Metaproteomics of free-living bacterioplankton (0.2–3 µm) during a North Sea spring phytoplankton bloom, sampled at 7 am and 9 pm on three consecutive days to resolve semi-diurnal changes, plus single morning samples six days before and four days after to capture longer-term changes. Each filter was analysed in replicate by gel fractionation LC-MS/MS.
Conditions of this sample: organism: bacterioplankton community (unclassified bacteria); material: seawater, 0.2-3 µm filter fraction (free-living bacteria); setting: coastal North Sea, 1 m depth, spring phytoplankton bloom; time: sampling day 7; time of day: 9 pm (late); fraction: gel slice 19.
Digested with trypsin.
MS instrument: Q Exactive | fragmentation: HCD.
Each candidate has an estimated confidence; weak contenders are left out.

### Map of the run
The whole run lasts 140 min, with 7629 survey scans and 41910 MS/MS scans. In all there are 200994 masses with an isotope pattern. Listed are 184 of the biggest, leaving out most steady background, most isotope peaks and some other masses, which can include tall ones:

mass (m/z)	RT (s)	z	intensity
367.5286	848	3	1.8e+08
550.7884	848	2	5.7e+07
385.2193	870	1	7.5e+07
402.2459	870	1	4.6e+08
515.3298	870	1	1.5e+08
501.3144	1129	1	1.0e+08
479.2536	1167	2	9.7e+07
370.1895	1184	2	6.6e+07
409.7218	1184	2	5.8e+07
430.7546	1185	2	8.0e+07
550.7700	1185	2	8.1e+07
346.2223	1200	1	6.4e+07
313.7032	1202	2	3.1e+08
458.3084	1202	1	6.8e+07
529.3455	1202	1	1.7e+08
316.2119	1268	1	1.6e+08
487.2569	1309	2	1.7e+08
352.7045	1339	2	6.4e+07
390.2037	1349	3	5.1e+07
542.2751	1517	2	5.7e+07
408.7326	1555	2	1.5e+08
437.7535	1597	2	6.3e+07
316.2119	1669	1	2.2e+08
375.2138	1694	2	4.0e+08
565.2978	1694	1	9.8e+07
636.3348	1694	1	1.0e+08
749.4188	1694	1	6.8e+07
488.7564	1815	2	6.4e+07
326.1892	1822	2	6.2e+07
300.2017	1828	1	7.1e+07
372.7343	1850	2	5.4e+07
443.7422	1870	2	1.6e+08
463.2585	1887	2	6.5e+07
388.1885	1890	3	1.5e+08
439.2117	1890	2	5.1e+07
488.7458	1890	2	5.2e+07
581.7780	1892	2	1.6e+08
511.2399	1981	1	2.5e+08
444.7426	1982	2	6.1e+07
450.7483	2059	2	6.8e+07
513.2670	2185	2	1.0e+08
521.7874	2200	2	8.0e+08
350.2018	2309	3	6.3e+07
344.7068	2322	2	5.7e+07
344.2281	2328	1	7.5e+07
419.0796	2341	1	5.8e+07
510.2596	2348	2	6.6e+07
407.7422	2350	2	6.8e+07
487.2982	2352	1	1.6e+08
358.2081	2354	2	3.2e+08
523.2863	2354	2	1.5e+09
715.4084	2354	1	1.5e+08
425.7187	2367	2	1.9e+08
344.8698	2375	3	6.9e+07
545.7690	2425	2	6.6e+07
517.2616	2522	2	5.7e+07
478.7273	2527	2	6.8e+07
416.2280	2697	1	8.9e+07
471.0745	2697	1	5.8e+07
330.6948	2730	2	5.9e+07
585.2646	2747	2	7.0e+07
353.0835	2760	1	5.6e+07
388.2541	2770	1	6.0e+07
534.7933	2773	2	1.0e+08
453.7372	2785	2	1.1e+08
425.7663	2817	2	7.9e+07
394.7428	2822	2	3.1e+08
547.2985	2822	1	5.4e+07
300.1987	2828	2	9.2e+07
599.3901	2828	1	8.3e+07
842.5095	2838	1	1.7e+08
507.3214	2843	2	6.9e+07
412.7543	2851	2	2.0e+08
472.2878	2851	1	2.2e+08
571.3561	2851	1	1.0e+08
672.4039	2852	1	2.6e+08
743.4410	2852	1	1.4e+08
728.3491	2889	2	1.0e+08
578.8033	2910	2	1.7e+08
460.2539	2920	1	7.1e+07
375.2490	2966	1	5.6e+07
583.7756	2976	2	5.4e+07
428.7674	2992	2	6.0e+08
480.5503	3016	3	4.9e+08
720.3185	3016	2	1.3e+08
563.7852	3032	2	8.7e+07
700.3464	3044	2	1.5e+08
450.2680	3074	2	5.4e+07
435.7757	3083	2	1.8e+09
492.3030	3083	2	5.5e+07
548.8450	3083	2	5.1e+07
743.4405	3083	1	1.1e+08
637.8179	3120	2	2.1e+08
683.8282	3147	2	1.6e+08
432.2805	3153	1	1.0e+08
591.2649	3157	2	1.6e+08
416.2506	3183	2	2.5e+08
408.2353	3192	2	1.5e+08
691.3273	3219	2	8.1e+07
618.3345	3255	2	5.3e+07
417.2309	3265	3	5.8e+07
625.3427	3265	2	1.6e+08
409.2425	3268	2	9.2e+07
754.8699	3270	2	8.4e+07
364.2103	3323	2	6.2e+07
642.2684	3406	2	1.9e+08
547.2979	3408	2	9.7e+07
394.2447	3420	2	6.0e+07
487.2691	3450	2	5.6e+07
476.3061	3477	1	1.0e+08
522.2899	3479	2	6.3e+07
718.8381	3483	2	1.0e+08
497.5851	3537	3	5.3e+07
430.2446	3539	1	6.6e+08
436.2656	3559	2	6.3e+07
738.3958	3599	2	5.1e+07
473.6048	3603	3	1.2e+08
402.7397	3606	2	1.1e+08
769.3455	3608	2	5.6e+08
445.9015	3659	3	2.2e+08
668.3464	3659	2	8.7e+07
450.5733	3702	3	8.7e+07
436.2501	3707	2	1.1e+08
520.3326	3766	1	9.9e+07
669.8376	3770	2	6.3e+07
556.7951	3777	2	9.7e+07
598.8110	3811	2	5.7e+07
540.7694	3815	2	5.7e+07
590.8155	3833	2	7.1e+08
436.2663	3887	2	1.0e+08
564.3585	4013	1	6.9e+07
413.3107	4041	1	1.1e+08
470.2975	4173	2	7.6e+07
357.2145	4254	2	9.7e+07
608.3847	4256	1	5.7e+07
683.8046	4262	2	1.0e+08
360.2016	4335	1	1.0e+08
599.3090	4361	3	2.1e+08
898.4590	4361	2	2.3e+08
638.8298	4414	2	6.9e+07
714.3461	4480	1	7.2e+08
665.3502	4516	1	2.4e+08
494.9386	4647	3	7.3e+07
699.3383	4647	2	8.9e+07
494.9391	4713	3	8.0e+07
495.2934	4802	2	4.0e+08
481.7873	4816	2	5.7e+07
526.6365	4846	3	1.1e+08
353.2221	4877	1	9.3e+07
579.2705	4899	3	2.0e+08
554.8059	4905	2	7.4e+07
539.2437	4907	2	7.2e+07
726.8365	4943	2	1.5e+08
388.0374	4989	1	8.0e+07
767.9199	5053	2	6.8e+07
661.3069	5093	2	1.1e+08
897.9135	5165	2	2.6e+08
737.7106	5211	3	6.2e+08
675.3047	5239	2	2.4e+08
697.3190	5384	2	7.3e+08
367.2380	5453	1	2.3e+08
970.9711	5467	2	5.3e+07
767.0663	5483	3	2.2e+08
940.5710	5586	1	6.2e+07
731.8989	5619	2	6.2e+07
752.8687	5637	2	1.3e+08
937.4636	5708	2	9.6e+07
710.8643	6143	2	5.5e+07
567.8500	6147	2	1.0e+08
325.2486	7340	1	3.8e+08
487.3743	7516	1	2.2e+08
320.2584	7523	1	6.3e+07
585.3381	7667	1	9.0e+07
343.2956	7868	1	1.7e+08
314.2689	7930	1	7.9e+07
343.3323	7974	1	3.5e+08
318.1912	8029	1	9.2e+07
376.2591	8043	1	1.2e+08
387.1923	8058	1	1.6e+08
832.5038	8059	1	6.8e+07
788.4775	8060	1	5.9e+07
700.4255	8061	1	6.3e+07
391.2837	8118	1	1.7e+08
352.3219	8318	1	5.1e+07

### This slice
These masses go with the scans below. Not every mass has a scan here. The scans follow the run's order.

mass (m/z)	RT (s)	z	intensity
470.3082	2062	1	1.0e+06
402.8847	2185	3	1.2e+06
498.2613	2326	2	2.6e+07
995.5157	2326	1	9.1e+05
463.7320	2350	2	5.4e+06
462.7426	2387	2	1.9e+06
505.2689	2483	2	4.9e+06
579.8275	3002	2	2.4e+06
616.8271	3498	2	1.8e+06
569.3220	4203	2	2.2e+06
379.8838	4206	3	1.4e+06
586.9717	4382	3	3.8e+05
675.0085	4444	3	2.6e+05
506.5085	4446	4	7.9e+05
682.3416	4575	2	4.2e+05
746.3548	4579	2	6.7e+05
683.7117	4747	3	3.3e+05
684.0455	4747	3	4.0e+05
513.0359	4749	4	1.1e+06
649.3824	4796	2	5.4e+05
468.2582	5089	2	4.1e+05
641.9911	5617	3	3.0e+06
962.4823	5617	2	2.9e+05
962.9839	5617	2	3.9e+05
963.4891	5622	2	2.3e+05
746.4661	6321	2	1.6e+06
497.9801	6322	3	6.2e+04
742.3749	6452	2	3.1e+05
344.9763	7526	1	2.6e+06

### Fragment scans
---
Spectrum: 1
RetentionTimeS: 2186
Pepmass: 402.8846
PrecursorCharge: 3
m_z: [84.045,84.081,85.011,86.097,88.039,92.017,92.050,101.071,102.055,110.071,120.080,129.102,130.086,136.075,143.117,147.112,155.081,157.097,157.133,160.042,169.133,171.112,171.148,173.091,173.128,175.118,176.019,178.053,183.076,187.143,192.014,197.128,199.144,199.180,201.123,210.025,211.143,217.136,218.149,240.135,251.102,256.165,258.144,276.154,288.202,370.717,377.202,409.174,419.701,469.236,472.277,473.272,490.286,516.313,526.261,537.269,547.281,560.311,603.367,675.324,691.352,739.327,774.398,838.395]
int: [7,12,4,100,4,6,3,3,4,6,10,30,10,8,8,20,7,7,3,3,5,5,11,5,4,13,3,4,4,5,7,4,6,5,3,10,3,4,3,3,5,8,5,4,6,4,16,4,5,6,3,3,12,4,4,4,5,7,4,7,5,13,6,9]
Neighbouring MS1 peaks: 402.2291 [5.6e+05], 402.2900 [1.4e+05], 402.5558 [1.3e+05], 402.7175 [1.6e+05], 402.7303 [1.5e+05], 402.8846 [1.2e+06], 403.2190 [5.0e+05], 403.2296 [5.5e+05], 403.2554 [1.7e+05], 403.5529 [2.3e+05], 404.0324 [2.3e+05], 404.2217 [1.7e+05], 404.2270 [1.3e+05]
Peaks accounted for: nothing assigned
Match: no peptide assigned

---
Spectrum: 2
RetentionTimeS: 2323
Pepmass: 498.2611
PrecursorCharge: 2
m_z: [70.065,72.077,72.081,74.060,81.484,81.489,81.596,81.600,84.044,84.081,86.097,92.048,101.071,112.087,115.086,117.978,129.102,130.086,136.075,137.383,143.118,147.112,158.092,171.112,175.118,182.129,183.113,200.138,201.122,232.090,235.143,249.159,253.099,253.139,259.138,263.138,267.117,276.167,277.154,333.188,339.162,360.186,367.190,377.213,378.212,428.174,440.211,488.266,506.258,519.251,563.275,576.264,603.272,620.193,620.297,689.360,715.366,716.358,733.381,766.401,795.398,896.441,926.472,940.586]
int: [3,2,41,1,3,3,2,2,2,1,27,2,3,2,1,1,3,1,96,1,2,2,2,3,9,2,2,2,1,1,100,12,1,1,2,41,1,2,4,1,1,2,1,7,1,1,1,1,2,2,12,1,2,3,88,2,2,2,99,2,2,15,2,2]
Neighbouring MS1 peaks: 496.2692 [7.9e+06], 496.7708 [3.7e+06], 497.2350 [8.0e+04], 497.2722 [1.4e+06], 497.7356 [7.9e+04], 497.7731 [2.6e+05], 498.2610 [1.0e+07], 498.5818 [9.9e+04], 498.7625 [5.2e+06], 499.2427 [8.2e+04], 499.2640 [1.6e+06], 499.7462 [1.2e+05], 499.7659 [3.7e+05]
Peaks accounted for:
ion	m/z
y(1) +R	175.118
y(2) +T	276.167
y(3) +T	377.213
y(4) +E	506.258
y(5) +G	563.275
y(6) +G	620.297
y(7) +L	733.381
y(7)^2	367.190
y(8) +Y	896.441
b(2) +VY	263.138
y(1)-NH3	158.092
y(2)-NH3	259.138
y(3)-NH3	360.186
y(6)-NH3	603.272
y(7)-H2O	715.366
y(7)-NH3	716.358
y(8)-NH3^2	440.211
a(2)	235.143
int LG-CO	143.118
int LG	171.112
int YL-CO	249.159
int YL	277.154
imm V	72.081
imm T	74.060
imm E-H2O	84.044
imm L/I	86.097
imm R-NH3	112.087
imm Y	136.075
Match: VYLGGETTR
Probability correct: 99%

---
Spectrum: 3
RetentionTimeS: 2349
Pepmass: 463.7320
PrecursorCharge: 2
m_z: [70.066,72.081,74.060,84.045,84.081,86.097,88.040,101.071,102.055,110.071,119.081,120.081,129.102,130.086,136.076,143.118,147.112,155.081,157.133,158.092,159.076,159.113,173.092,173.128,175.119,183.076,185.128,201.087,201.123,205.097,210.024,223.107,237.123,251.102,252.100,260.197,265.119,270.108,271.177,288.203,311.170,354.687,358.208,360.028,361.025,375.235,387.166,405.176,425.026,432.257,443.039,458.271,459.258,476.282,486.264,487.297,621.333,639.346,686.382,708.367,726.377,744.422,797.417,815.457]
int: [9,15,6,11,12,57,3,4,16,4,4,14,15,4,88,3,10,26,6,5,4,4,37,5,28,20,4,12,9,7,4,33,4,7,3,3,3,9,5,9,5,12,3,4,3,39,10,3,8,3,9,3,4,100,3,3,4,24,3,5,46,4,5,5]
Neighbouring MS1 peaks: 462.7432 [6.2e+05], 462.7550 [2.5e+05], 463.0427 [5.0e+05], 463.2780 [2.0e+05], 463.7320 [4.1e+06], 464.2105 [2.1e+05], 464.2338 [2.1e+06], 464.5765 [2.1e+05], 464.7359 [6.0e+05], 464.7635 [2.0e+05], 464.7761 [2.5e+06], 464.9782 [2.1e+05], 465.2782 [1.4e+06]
Peaks accounted for:
ion	m/z
y(1) +R	175.119
y(2) +L	288.203
y(3) +S	375.235
y(4) +T	476.282
y(5) +Y	639.346
y(6) +S	726.377
y(7) +A	797.417
b(2) +EA	201.087
y(1)-NH3	158.092
y(2)-NH3	271.177
y(3)-NH3	358.208
y(4)-H2O	458.271
y(4)-NH3	459.258
y(5)-H2O	621.333
y(5)-H2O^2	311.170
y(6)-H2O	708.367
y(6)-H2O^2	354.687
b(2)-H2O	183.076
b(3)-H2O	270.108
a(1)	102.055
a(2)	173.092
int AS	159.076
int SL-CO	173.128
int SL	201.123
int SY-CO	223.107
int YT-CO	237.123
int SY	251.102
int YT	265.119
imm T	74.060
imm E-H2O	84.045
imm L/I	86.097
imm Y	136.076
Match: EASYTSLR
Probability correct: 99%

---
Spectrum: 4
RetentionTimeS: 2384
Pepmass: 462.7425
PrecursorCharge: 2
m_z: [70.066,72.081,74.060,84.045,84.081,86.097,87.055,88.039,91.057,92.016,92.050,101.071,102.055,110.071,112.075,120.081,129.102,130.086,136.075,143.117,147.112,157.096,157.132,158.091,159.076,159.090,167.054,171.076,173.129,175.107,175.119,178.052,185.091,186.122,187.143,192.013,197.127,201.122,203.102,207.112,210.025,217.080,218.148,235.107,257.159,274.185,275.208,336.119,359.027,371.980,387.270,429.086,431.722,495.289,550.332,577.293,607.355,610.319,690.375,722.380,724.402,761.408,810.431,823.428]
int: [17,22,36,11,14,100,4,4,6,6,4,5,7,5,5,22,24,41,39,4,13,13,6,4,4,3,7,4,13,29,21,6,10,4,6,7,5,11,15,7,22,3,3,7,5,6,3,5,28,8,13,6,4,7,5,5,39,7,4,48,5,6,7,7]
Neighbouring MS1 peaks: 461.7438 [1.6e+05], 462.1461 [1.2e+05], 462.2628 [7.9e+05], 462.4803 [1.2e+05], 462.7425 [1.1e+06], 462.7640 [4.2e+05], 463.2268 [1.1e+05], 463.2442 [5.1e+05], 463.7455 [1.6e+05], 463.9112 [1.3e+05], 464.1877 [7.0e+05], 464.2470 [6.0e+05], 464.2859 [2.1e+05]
Peaks accounted for:
ion	m/z
y(1) +R	175.119
y(2) +V	274.185
y(3) +I	387.270
y(4) +Y	550.332
y(5) +G	607.355
y(6) +D	722.380
y(7) +T	823.428
b(2) +TT	203.102
y(1)-NH3	158.091
y(2)-NH3	257.159
b(2)-H2O	185.091
a(1)	74.060
a(2)	175.107
int TD	217.080
int DGY	336.119
imm V	72.081
imm L/I	86.097
imm D	88.039
imm Y	136.075
Match: TTDGYIVR
Probability correct: 99%

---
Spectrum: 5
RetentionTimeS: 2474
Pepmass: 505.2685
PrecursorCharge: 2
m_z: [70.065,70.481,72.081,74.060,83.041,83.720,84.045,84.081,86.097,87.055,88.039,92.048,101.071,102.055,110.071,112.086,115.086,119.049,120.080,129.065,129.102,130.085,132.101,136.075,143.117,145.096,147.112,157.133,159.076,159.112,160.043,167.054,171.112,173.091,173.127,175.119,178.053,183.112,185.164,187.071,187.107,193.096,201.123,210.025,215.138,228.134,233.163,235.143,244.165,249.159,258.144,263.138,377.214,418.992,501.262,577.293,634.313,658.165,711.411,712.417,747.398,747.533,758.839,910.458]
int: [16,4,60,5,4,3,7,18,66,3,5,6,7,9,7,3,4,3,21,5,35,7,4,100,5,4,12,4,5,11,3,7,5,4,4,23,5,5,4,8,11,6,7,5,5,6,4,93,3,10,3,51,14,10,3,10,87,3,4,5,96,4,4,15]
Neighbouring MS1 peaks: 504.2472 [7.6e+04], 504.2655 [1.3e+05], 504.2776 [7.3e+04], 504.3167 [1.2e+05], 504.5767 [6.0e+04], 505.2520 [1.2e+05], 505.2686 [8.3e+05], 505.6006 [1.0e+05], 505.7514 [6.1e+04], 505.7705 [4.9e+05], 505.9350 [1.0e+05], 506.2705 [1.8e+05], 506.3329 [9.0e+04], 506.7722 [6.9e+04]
Peaks accounted for:
ion	m/z
y(1) +R	175.119
y(3) +TT	377.214
y(5) +AE	577.293
y(6) +G	634.313
y(7) +L	747.398
y(8) +Y	910.458
b(2) +VY	263.138
a(2)	235.143
int GA-CO	101.071
int GA	129.065
int LG-CO	143.117
int LG	171.112
imm V	72.081
imm T	74.060
imm E-H2O	84.045
imm L/I	86.097
imm E	102.055
imm R-NH3	112.086
imm Y	136.075
Match: VYLGAETTR
Probability correct: 85%
Next best: none of these (confidence 15%)

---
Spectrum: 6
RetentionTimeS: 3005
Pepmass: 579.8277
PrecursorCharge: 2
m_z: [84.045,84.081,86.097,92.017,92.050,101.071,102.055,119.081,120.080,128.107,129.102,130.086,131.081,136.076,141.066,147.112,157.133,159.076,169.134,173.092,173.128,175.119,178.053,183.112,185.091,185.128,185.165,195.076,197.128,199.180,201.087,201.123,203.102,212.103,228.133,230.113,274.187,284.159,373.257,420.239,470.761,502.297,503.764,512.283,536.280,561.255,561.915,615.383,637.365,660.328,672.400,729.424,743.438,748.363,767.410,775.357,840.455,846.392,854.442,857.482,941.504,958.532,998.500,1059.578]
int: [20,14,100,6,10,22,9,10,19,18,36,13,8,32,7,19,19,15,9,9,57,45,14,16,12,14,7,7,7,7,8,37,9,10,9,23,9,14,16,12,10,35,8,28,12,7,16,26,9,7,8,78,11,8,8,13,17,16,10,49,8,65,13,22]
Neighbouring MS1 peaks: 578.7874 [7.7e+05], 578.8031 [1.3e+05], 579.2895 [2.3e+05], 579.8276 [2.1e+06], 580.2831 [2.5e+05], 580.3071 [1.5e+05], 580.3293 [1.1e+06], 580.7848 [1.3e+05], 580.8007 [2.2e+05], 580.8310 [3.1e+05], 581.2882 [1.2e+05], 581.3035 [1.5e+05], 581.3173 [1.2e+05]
Peaks accounted for:
ion	m/z
y(1) +R	175.119
y(2) +V	274.187
y(3) +V	373.257
y(4) +E	502.297
y(5) +I	615.383
y(6) +N	729.424
y(7) +Q	857.482
y(8) +T	958.532
y(9) +T	1059.578
b(2) +VT	201.123
y(7)-NH3	840.455
y(7)-H2O^2	420.239
y(8)-NH3	941.504
y(8)-H2O^2	470.761
b(2)-H2O	183.112
b(3)-H2O	284.159
a(2)	173.128
int TT-H2O	185.091
int TT	203.102
int TQ-H2O	212.103
int NI	228.133
int TQ	230.113
imm E-H2O	84.045
imm L/I	86.097
imm Q	101.071
imm E	102.055
Match: VTTQNIEVVR
Probability correct: 50%
Next best: VTTQNLEVVR (confidence 50%)

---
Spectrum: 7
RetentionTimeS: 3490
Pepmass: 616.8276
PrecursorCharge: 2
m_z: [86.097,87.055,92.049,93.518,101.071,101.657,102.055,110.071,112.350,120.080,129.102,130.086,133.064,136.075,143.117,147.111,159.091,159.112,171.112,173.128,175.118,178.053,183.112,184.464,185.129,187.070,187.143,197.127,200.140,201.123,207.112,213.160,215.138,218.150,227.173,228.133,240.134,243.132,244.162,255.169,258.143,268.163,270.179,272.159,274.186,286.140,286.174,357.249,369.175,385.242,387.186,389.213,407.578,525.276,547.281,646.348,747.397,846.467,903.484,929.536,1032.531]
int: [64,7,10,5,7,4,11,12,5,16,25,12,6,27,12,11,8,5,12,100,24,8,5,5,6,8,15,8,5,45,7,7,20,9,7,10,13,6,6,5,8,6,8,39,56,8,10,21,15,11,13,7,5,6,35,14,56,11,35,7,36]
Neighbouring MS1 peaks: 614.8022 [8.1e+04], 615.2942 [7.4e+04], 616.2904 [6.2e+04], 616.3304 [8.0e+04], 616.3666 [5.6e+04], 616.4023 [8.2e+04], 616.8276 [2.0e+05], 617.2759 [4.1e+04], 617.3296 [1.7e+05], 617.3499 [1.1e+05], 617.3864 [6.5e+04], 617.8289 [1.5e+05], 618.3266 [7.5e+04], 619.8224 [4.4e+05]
Peaks accounted for:
ion	m/z
y(1) +R	175.118
y(2) +V	274.186
y(3) +D	389.213
y(5) +GT	547.281
y(6) +V	646.348
y(7) +T	747.397
y(8) +V	846.467
y(9) +G	903.484
y(10) +E	1032.531
b(2) +SL	201.123
b(4) +EG	387.186
b(2)-H2O	183.112
b(4)-H2O	369.175
a(2)	173.128
int EG	187.070
int LE-CO	215.138
int GVT-H2O	240.134
int LE	243.132
int GVT	258.143
int EGV	286.140
imm L/I	86.097
imm E	102.055
Match: SLEGVTVGTDVR
Probability correct: 99%

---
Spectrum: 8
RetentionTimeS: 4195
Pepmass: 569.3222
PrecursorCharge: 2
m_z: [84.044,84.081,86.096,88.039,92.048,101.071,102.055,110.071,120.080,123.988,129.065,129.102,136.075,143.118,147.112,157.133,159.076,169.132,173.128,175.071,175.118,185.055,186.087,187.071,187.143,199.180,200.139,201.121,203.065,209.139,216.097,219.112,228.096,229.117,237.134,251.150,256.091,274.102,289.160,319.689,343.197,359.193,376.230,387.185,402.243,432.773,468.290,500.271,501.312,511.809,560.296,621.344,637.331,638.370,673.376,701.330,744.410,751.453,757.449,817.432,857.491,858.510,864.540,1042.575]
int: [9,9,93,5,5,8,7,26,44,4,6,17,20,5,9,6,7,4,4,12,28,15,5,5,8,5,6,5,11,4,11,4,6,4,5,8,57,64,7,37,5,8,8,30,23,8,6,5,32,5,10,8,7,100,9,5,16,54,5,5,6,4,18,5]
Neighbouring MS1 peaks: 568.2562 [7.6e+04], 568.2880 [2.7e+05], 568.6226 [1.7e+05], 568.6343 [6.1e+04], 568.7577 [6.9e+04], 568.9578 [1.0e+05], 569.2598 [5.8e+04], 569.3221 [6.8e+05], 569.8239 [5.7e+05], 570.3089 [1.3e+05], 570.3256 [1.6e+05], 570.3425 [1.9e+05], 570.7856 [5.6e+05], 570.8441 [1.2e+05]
Peaks accounted for:
ion	m/z
y(1) +R	175.118
y(2) +N	289.160
y(3) +L	402.243
y(4) +V	501.312
y(5) +H	638.370
y(5)^2	319.689
y(6) +I	751.453
y(6)^2	376.230
y(7) +L	864.540
y(7)^2	432.773
y(8)^2 +A	468.290
y(9)^2 +S	511.809
b(2) +DS	203.065
b(3) +A	274.102
b(4) +L	387.185
b(5) +I	500.271
b(6) +H	637.331
y(5)-NH3	621.344
b(2)-H2O	185.055
b(3)-H2O	256.091
a(1)	88.039
a(2)	175.071
a(4)	359.193
int SA	159.076
int HV-CO	209.139
int HV	237.134
int IH	251.150
imm L/I	86.096
imm H	110.071
Match: DSALIHVLNR
Probability correct: 99%

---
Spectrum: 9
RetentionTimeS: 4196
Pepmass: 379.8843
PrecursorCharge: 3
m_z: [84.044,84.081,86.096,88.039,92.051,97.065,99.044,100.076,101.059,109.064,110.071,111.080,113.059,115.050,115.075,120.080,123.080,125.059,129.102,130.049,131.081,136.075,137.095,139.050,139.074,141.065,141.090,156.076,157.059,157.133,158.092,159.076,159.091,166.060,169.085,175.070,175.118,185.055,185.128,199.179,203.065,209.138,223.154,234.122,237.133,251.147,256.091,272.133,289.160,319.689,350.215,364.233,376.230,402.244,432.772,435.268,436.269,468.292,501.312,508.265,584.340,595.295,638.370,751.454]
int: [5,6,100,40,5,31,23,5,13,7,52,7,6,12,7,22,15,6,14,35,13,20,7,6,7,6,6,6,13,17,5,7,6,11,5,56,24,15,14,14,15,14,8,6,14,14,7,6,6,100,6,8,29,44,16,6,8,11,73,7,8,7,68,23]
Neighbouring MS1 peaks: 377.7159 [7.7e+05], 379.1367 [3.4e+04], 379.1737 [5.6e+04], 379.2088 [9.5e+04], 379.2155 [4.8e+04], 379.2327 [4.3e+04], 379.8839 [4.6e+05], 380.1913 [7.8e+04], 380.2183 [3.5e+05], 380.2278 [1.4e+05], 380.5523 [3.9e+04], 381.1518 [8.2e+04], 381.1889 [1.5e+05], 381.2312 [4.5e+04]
The same neutral mass as scan 8, in a different charge state and at about the same time. Shared peaks include that scan's y(3), y(4), y(5), y(5)^2, y(6), y(6)^2, y(7)^2 and y(8)^2.
Peaks accounted for:
ion	m/z
y(1) +R	175.118
y(2) +N	289.160
y(3) +L	402.244
y(4) +V	501.312
y(5) +H	638.370
y(5)^2	319.689
y(6) +I	751.454
y(6)^2	376.230
y(7)^2 +L	432.772
y(8)^2 +A	468.292
b(2) +DS	203.065
y(1)-NH3	158.092
y(2)-NH3	272.133
b(2)-H2O	185.055
b(3)-H2O	256.091
a(1)	88.039
a(2)	175.070
int SA-CO	131.081
int SA-H2O	141.065
int AL-CO	157.133
int SA	159.076
int AL	185.128
int HV-CO	209.138
int IH-CO	223.154
int HV	237.133
int IH	251.147
int IHV	350.215
int LIH	364.233
int ALIH	435.268
imm L/I	86.096
imm H	110.071
Match: DSALIHVLNR
Probability correct: 99%

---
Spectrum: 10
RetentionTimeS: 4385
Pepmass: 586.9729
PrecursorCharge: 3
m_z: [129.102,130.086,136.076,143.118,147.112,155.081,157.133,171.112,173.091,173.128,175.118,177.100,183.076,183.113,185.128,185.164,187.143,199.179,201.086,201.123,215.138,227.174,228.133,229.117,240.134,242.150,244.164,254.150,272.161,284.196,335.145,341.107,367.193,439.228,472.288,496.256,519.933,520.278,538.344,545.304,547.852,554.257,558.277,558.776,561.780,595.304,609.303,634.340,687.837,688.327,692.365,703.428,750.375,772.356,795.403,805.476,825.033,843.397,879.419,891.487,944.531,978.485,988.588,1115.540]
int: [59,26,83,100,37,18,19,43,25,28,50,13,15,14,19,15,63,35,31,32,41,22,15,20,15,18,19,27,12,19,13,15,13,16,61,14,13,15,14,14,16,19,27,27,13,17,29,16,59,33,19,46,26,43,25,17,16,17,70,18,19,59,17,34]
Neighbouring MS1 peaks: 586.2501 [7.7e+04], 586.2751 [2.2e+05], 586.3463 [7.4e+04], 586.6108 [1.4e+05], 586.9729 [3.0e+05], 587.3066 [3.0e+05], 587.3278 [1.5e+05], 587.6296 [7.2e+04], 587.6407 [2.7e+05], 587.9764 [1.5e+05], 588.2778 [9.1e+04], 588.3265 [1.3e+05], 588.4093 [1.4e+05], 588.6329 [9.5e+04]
Peaks accounted for:
ion	m/z
y(1) +R	175.118
y(4) +SPI	472.288
y(6) +YD	750.375
y(7) +E	879.419
y(8) +V	978.485
y(9) +H	1115.540
y(9)^2	558.277
b(2) +GI	171.112
b(3) +T	272.161
b(13)^2	687.837
y(4)-NH3^2	228.133
b(3)-H2O	254.150
b(10)-H2O^2	496.256
a(2)	143.118
a(3)	244.164
imm Y	136.076
y(9)^2 M+1	558.776
Match: GITIATSHVEYDSPIR
Probability correct: 99%

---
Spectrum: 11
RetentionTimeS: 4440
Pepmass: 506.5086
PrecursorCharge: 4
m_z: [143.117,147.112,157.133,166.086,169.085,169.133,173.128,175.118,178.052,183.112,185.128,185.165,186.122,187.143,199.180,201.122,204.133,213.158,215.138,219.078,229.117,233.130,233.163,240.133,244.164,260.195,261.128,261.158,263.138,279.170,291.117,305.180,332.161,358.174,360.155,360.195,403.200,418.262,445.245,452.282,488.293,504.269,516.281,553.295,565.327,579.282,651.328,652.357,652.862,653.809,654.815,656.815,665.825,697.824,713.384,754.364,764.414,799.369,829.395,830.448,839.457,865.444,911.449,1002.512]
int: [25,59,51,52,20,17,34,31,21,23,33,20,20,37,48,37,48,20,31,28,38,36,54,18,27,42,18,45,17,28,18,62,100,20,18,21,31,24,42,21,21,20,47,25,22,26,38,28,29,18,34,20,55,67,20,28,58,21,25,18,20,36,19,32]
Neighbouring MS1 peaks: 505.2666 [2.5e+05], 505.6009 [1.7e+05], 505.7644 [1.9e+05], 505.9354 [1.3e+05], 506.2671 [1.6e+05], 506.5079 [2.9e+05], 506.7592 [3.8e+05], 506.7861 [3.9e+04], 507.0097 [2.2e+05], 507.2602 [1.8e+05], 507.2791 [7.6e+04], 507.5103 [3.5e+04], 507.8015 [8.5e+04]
Peaks accounted for:
ion	m/z
y(1) +K	147.112
y(2) +G	204.133
y(3) +T	305.180
y(4) +L	418.262
y(5) +F	565.327
y(7) +HY	865.444
y(8) +H	1002.512
y(12)^2	697.824
y(13)^2 +I	754.364
b(2) +LA	185.128
b(3) +M[+15.9949]	332.161
b(4) +I	445.245
b(5) +A	516.281
y(2)-H2O	186.122
y(4)-NH3^2	201.122
y(12)-CH4SO^2	665.825
b(5)-CH4SO	452.282
a(2)	157.133
int AM[+15.9949]IA	403.200
Match: LAM[+15.9949]IAISGM[+15.9949]THHYFLTGK
Probability correct: 99%

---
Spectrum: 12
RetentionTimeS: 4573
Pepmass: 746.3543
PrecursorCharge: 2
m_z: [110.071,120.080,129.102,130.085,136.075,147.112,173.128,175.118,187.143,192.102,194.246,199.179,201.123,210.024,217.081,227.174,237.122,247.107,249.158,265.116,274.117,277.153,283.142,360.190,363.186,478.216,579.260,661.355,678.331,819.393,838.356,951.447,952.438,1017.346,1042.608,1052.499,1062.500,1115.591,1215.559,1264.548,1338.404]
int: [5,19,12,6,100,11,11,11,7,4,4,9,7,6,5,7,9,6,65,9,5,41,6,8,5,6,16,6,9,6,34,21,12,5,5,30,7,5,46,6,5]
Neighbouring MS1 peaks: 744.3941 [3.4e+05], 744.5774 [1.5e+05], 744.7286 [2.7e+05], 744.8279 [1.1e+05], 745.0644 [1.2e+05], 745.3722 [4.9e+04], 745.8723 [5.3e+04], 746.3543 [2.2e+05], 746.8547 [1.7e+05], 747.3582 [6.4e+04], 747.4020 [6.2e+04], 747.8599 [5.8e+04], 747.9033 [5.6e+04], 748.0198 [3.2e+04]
Peaks accounted for:
ion	m/z
y(1) +K	147.112
y(3) +SE	363.186
y(4) +D	478.216
y(5) +T	579.260
y(6) +V	678.331
y(7) +C[+57.0215]	838.356
y(8) +L	951.447
y(9) +T	1052.499
y(10) +Y	1215.559
b(2) +YL	277.153
y(1)-H2O	129.102
y(1)-NH3	130.085
a(2)	249.158
int VT-CO	173.128
int VT	201.123
int TD	217.081
int YT-CO	237.122
int YT-H2O	247.107
int YT	265.116
imm Y	136.075
Match: YLYTLC[+57.0215]VTDSEK
Probability correct: 99%

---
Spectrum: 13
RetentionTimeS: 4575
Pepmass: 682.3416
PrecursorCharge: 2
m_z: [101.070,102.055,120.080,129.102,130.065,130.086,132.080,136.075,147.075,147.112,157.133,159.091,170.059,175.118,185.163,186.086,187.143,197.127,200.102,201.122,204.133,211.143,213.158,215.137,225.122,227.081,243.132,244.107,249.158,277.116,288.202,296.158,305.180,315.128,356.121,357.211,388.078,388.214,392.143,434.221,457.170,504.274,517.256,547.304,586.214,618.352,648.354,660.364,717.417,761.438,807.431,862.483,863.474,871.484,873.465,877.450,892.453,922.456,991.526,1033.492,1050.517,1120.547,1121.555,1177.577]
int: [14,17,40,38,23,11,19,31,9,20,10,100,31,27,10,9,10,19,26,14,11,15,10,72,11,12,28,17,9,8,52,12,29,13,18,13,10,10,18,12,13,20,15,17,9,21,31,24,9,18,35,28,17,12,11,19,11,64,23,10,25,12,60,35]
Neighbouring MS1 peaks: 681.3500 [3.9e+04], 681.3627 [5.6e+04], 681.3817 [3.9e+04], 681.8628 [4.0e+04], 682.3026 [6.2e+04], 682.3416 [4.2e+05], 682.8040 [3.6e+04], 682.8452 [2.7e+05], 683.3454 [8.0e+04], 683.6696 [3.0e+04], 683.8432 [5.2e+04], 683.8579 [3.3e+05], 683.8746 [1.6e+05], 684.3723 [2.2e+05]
Peaks accounted for:
ion	m/z
y(1) +K	147.112
y(2) +G	204.133
y(3) +T	305.180
y(4) +E	434.221
y(5) +L	547.304
y(6) +T	648.354
y(7) +L	761.438
y(8) +T	862.483
y(9) +E	991.526
y(11) +GE	1177.577
b(2) +WG	244.107
y(1)-H2O	129.102
y(1)-NH3	130.086
imm E	102.055
imm W	159.091
Match: WGEETLTLETGK
Probability correct: 99%

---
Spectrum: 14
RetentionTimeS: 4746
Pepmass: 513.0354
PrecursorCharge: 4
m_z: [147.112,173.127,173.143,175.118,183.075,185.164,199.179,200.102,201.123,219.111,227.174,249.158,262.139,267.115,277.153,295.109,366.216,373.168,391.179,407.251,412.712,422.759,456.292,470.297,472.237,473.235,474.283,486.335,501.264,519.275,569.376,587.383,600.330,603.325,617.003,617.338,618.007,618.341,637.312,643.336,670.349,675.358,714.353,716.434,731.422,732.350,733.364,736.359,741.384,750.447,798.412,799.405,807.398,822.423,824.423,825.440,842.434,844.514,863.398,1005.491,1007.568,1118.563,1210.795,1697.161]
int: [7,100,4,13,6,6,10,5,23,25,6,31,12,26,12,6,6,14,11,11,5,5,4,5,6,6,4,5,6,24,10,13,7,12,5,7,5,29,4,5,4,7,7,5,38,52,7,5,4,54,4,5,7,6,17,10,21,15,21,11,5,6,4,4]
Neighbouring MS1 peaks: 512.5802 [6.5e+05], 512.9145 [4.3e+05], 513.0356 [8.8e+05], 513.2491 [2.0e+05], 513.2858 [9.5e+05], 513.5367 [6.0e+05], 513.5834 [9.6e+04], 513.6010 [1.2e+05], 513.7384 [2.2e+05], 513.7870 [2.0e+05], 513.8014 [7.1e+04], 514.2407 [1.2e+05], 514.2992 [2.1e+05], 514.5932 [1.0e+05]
Peaks accounted for:
ion	m/z
y(1) +K	147.112
y(2) +D	262.139
y(3) +E	391.179
y(4) +K	519.275
y(5) +V	618.341
y(6) +I	731.422
y(6)^2	366.216
y(7) +L	844.514
y(7)^2	422.759
y(8) +Y	1007.568
y(17)^3	617.003
b(2) +SL	201.123
y(3)-H2O	373.168
y(4)-H2O	501.264
y(5)-H2O	600.330
a(2)	173.127
int IVKE	470.297
int VKED	472.237
y(17)^3 M+1	617.338
Match: SLAQGLKGDATYLIVKEDK
Probability correct: 99%

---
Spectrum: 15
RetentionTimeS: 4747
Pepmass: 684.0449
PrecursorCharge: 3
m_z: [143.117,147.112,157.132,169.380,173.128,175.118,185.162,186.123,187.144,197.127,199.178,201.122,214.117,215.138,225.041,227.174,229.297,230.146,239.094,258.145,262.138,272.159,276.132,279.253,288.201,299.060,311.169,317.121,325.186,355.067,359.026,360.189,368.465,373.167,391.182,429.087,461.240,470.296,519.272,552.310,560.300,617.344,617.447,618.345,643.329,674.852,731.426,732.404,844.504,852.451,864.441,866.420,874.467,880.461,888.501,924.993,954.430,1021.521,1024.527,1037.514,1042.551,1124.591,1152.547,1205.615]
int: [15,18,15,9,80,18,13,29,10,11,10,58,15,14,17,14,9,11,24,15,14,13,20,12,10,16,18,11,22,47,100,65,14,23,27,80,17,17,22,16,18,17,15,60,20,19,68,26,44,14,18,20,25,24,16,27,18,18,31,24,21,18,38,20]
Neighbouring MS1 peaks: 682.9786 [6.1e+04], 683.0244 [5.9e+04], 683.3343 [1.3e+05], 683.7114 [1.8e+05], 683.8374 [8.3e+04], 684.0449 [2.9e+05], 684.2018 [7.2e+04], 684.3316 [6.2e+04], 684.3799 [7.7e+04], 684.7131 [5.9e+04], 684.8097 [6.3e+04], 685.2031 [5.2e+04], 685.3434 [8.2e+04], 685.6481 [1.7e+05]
Peaks accounted for:
ion	m/z
y(1) +K	147.112
y(2) +D	262.138
y(3) +E	391.182
y(4) +K	519.272
y(5) +V	618.345
y(6) +I	731.426
y(7) +L	844.504
y(17)^2	924.993
b(2) +SL	201.122
b(3) +A	272.159
b(11)	1042.551
b(12) +Y	1205.615
y(3)-H2O	373.167
b(6)-H2O	552.310
b(9)-H2O	852.451
b(11)-H2O	1024.527
a(2)	173.128
int IVKE	470.296
Match: SLAQGLKGDATYLIVKEDK via the M+1 peak
Probability correct: 99%

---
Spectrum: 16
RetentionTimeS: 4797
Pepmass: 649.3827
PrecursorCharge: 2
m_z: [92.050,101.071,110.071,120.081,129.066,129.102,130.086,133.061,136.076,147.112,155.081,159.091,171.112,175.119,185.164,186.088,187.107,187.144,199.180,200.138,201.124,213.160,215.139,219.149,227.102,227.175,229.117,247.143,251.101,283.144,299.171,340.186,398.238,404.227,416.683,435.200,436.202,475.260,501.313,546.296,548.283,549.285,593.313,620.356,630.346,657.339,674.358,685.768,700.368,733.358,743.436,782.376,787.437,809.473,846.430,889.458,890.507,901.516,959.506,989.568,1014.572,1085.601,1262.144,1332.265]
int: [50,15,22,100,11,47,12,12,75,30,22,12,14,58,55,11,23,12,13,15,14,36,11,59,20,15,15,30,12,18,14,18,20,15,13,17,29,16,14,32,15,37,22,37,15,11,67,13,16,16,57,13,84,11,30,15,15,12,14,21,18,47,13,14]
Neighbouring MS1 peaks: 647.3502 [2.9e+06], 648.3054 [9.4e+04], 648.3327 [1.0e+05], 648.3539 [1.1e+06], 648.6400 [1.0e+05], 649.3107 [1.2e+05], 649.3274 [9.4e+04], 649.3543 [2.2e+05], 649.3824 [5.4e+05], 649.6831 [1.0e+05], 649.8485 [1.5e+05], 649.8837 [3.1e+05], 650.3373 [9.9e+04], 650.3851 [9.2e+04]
Peaks accounted for:
ion	m/z
y(1) +R	175.119
y(4) +GAT	404.227
y(5) +A	475.260
y(6) +A	546.296
y(7) +Q	674.358
y(8) +L	787.437
y(10) +NL	1014.572
y(11) +A	1085.601
b(2) +LV	213.160
b(4) +AN	398.238
y(7)-NH3	657.339
a(2)	185.164
int ANL	299.171
imm Q	101.071
Match: LVANLLQAAGATR
Probability correct: 99%

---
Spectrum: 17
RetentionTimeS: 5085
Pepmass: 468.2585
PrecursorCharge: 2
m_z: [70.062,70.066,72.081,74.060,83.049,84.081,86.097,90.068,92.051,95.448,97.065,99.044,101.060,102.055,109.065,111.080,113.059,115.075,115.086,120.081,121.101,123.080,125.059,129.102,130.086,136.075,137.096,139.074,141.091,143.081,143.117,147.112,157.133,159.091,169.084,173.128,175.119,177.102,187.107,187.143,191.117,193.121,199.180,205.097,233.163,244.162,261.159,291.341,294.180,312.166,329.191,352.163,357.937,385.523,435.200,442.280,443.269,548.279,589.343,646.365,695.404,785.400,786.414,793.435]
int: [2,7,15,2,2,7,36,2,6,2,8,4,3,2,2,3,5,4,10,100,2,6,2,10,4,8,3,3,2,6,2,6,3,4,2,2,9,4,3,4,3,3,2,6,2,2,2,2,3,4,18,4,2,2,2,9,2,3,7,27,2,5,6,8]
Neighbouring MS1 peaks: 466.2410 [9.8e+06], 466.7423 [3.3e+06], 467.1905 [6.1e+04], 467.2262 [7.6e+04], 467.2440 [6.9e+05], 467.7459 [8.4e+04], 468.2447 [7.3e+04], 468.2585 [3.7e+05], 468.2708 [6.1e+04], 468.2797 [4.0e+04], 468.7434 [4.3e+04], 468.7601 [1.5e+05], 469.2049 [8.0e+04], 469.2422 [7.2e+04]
Peaks accounted for:
ion	m/z
y(1) +R	175.119
y(3) +PG	329.191
y(4) +L	442.280
y(5) +F	589.343
y(6) +G	646.365
y(7) +F	793.435
b(2) +AA	143.081
y(3)-NH3	312.166
a(2)	115.086
int FG-CO	177.102
int FG	205.097
int FL-CO	233.163
int FL	261.159
int FGF	352.163
imm P	70.066
imm L/I	86.097
imm F	120.081
Match: AAFGFLPGR
Probability correct: 95%

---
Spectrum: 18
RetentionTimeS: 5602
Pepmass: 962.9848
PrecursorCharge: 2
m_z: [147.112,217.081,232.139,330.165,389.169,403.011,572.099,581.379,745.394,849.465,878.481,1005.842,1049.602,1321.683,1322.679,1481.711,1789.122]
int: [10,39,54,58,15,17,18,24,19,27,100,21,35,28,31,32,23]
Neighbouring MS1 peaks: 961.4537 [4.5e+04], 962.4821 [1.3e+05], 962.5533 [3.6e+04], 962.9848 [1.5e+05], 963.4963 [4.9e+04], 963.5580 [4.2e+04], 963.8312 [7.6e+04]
Peaks accounted for:
ion	m/z
y(2) +GR	232.139
y(8)	878.481
y(13)	1321.683
y(14) +C[+57.0215]	1481.711
b(2) +SE	217.081
b(3) +L	330.165
y(13) M+1	1322.679
Match: SELLC[+57.0215]GTDGLPHLIADGR via the M+1 peak
Probability correct: 90%

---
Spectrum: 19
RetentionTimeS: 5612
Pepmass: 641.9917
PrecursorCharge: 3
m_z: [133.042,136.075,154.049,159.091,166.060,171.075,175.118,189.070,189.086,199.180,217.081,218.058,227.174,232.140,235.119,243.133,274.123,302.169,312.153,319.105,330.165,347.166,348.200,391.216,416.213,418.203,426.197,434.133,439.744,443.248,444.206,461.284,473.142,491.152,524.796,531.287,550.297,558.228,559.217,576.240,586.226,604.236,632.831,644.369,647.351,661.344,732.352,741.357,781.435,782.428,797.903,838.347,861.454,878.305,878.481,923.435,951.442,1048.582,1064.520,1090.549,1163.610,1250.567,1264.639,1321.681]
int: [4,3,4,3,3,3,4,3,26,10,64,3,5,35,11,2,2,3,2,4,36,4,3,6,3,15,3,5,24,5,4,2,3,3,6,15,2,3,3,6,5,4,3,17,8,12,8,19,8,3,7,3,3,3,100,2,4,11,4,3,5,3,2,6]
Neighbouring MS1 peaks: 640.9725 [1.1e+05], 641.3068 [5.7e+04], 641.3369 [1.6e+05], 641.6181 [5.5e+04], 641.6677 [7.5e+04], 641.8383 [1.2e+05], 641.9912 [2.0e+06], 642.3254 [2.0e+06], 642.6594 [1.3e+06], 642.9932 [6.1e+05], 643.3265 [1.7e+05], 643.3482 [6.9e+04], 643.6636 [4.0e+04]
Peaks accounted for:
ion	m/z
y(1) +R	175.118
y(2) +G	232.140
y(3) +D	347.166
y(4) +A	418.203
y(5) +I	531.287
y(6) +L	644.369
y(7) +H	781.435
y(7)^2	391.216
y(8) +P	878.481
y(8)^2	439.744
y(10) +GL	1048.582
y(10)^2	524.796
y(11) +D	1163.610
y(12)^2 +T	632.831
y(13) +G	1321.681
y(13)^2	661.344
y(14)^2 +C[+57.0215]	741.357
y(15)^2 +L	797.903
b(2) +SE	217.081
b(3) +L	330.165
b(4) +L	443.248
y(8)-NH3	861.454
y(14)-H2O^2	732.352
b(3)-H2O	312.153
a(2)	189.086
a(3)	302.169
int LL-CO	199.180
int C[+57.0215]G	218.058
int LL	227.174
int PH	235.119
int EL	243.133
int LC[+57.0215]	274.123
int C[+57.0215]GT	319.105
int LPH	348.200
int C[+57.0215]GTD	434.133
int LPHL	461.284
int PHLIAD	647.351
imm C(cam)	133.042
Match: SELLC[+57.0215]GTDGLPHLIADGR
Probability correct: 99%

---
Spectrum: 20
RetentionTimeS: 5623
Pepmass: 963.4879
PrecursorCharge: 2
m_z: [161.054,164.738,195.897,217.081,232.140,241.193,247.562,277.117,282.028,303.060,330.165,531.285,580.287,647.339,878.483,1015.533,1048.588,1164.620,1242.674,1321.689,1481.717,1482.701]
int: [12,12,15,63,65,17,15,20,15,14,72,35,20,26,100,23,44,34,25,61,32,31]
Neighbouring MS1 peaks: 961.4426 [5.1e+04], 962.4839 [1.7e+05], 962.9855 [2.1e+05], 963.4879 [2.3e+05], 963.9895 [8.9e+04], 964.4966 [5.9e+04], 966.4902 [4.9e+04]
Peaks accounted for:
ion	m/z
y(2) +GR	232.140
y(5) +IAD	531.285
y(8) +PHL	878.483
y(10) +GL	1048.588
y(13) +GTD	1321.689
y(14) +C[+57.0215]	1481.717
b(2) +SE	217.081
b(3) +L	330.165
Match: SELLC[+57.0215]GTDGLPHLIADGR via the M+2 peak
Probability correct: 90%

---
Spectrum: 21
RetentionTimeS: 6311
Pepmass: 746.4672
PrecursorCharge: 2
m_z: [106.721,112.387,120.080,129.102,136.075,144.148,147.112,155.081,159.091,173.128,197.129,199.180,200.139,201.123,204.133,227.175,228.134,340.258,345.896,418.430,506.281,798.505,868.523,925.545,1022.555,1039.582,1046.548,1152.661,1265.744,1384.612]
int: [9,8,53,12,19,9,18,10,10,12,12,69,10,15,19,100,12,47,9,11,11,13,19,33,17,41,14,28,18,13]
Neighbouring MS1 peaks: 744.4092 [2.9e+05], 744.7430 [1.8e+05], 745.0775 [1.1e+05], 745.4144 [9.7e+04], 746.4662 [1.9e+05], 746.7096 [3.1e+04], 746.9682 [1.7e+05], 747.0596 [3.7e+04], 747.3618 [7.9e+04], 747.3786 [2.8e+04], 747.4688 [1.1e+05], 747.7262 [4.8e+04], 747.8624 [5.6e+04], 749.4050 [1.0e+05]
Peaks accounted for:
ion	m/z
y(1) +K	147.112
y(2) +G	204.133
y(8)	868.523
y(9) +G	925.545
y(10) +N	1039.582
y(11) +I	1152.661
y(12) +I	1265.744
b(2) +LI	227.175
b(3) +I	340.258
y(1)-H2O	129.102
y(10)-NH3	1022.555
a(2)	199.180
int GP	155.081
int IN-CO	200.139
int IN	228.134
Match: LIIINGPNLNLLGK
Probability correct: 99%

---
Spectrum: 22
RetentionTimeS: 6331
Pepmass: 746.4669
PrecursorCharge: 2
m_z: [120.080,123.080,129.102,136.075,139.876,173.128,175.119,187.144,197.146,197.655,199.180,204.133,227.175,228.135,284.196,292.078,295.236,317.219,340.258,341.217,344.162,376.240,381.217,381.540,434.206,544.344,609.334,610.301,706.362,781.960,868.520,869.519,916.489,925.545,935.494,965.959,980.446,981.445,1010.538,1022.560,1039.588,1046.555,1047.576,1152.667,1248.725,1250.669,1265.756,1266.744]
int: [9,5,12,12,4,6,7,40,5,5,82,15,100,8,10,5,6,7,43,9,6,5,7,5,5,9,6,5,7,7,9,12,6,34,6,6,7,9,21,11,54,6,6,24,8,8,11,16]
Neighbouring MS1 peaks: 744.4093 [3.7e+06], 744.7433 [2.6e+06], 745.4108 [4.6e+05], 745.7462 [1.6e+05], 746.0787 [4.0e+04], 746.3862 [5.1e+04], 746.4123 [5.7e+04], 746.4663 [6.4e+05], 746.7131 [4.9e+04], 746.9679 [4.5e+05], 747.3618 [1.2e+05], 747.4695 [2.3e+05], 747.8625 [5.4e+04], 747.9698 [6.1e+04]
Same precursor as scan 21 and at about the same time. Recurring here: scan 21's b(2), b(3), y(2), y(8), y(9), y(10), y(11) and y(12).
Peaks accounted for:
ion	m/z
y(2) +GK	204.133
y(3) +L	317.219
y(5) +NL	544.344
y(8) +PNL	868.520
y(9) +G	925.545
y(10) +N	1039.588
y(11) +I	1152.667
y(12) +I	1265.756
b(2) +LI	227.175
b(3) +I	340.258
y(1)-H2O	129.102
y(10)-NH3	1022.560
y(12)-NH3	1248.725
a(2)	199.180
int IN	228.135
int LLG	284.196
int IIN	341.217
Match: LIIINGPNLNLLGK
Probability correct: 99%

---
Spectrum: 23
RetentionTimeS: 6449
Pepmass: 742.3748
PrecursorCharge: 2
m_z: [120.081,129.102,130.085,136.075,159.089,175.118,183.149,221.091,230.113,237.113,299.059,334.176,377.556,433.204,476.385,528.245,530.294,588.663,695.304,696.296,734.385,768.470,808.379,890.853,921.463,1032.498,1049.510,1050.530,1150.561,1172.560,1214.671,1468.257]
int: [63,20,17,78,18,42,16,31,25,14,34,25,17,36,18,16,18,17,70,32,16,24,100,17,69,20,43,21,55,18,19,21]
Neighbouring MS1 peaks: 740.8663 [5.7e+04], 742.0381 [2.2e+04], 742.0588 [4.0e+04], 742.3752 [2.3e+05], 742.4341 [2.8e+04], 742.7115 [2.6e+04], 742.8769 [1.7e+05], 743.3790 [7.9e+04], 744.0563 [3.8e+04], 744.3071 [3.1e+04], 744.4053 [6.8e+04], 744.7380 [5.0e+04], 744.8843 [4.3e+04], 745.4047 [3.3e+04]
Peaks accounted for:
ion	m/z
y(1) +R	175.118
y(3) +EE	433.204
y(5) +FD	695.304
y(6) +I	808.379
y(7) +L	921.463
y(8) +Q	1049.510
y(9) +T	1150.561
b(2) +YG	221.091
b(3) +I	334.176
y(8)-NH3	1032.498
int TQ	230.113
imm F	120.081
imm Y	136.075
Match: YGITQLIFDEER
Probability correct: 50%
Next best: YGLTQLIFDEER (confidence 50%)

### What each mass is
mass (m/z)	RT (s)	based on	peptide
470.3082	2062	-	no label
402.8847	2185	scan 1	no label
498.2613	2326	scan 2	VYLGGETTR
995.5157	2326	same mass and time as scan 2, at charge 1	VYLGGETTR
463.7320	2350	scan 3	EASYTSLR
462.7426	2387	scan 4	TTDGYIVR
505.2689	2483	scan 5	VYLGAETTR
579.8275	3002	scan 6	VTTQNIEVVR (I or L uncertain)
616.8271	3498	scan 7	SLEGVTVGTDVR
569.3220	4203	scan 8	DSALIHVLNR
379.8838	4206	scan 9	DSALIHVLNR
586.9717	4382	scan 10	GITIATSHVEYDSPIR
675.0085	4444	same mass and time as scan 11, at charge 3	LAM[+15.9949]IAISGM[+15.9949]THHYFLTGK
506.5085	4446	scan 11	LAM[+15.9949]IAISGM[+15.9949]THHYFLTGK
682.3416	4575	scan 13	WGEETLTLETGK
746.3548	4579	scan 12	YLYTLC[+57.0215]VTDSEK
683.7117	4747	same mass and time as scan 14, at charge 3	SLAQGLKGDATYLIVKEDK
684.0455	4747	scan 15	SLAQGLKGDATYLIVKEDK via the M+1 peak
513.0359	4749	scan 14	SLAQGLKGDATYLIVKEDK
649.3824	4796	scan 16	LVANLLQAAGATR
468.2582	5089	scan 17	AAFGFLPGR
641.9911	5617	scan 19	SELLC[+57.0215]GTDGLPHLIADGR
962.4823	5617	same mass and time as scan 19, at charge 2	SELLC[+57.0215]GTDGLPHLIADGR
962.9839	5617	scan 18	SELLC[+57.0215]GTDGLPHLIADGR via the M+1 peak
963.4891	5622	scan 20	SELLC[+57.0215]GTDGLPHLIADGR via the M+2 peak
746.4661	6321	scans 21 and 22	LIIINGPNLNLLGK
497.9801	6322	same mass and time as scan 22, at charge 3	LIIINGPNLNLLGK
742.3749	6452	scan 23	YGITQLIFDEER (I or L uncertain)
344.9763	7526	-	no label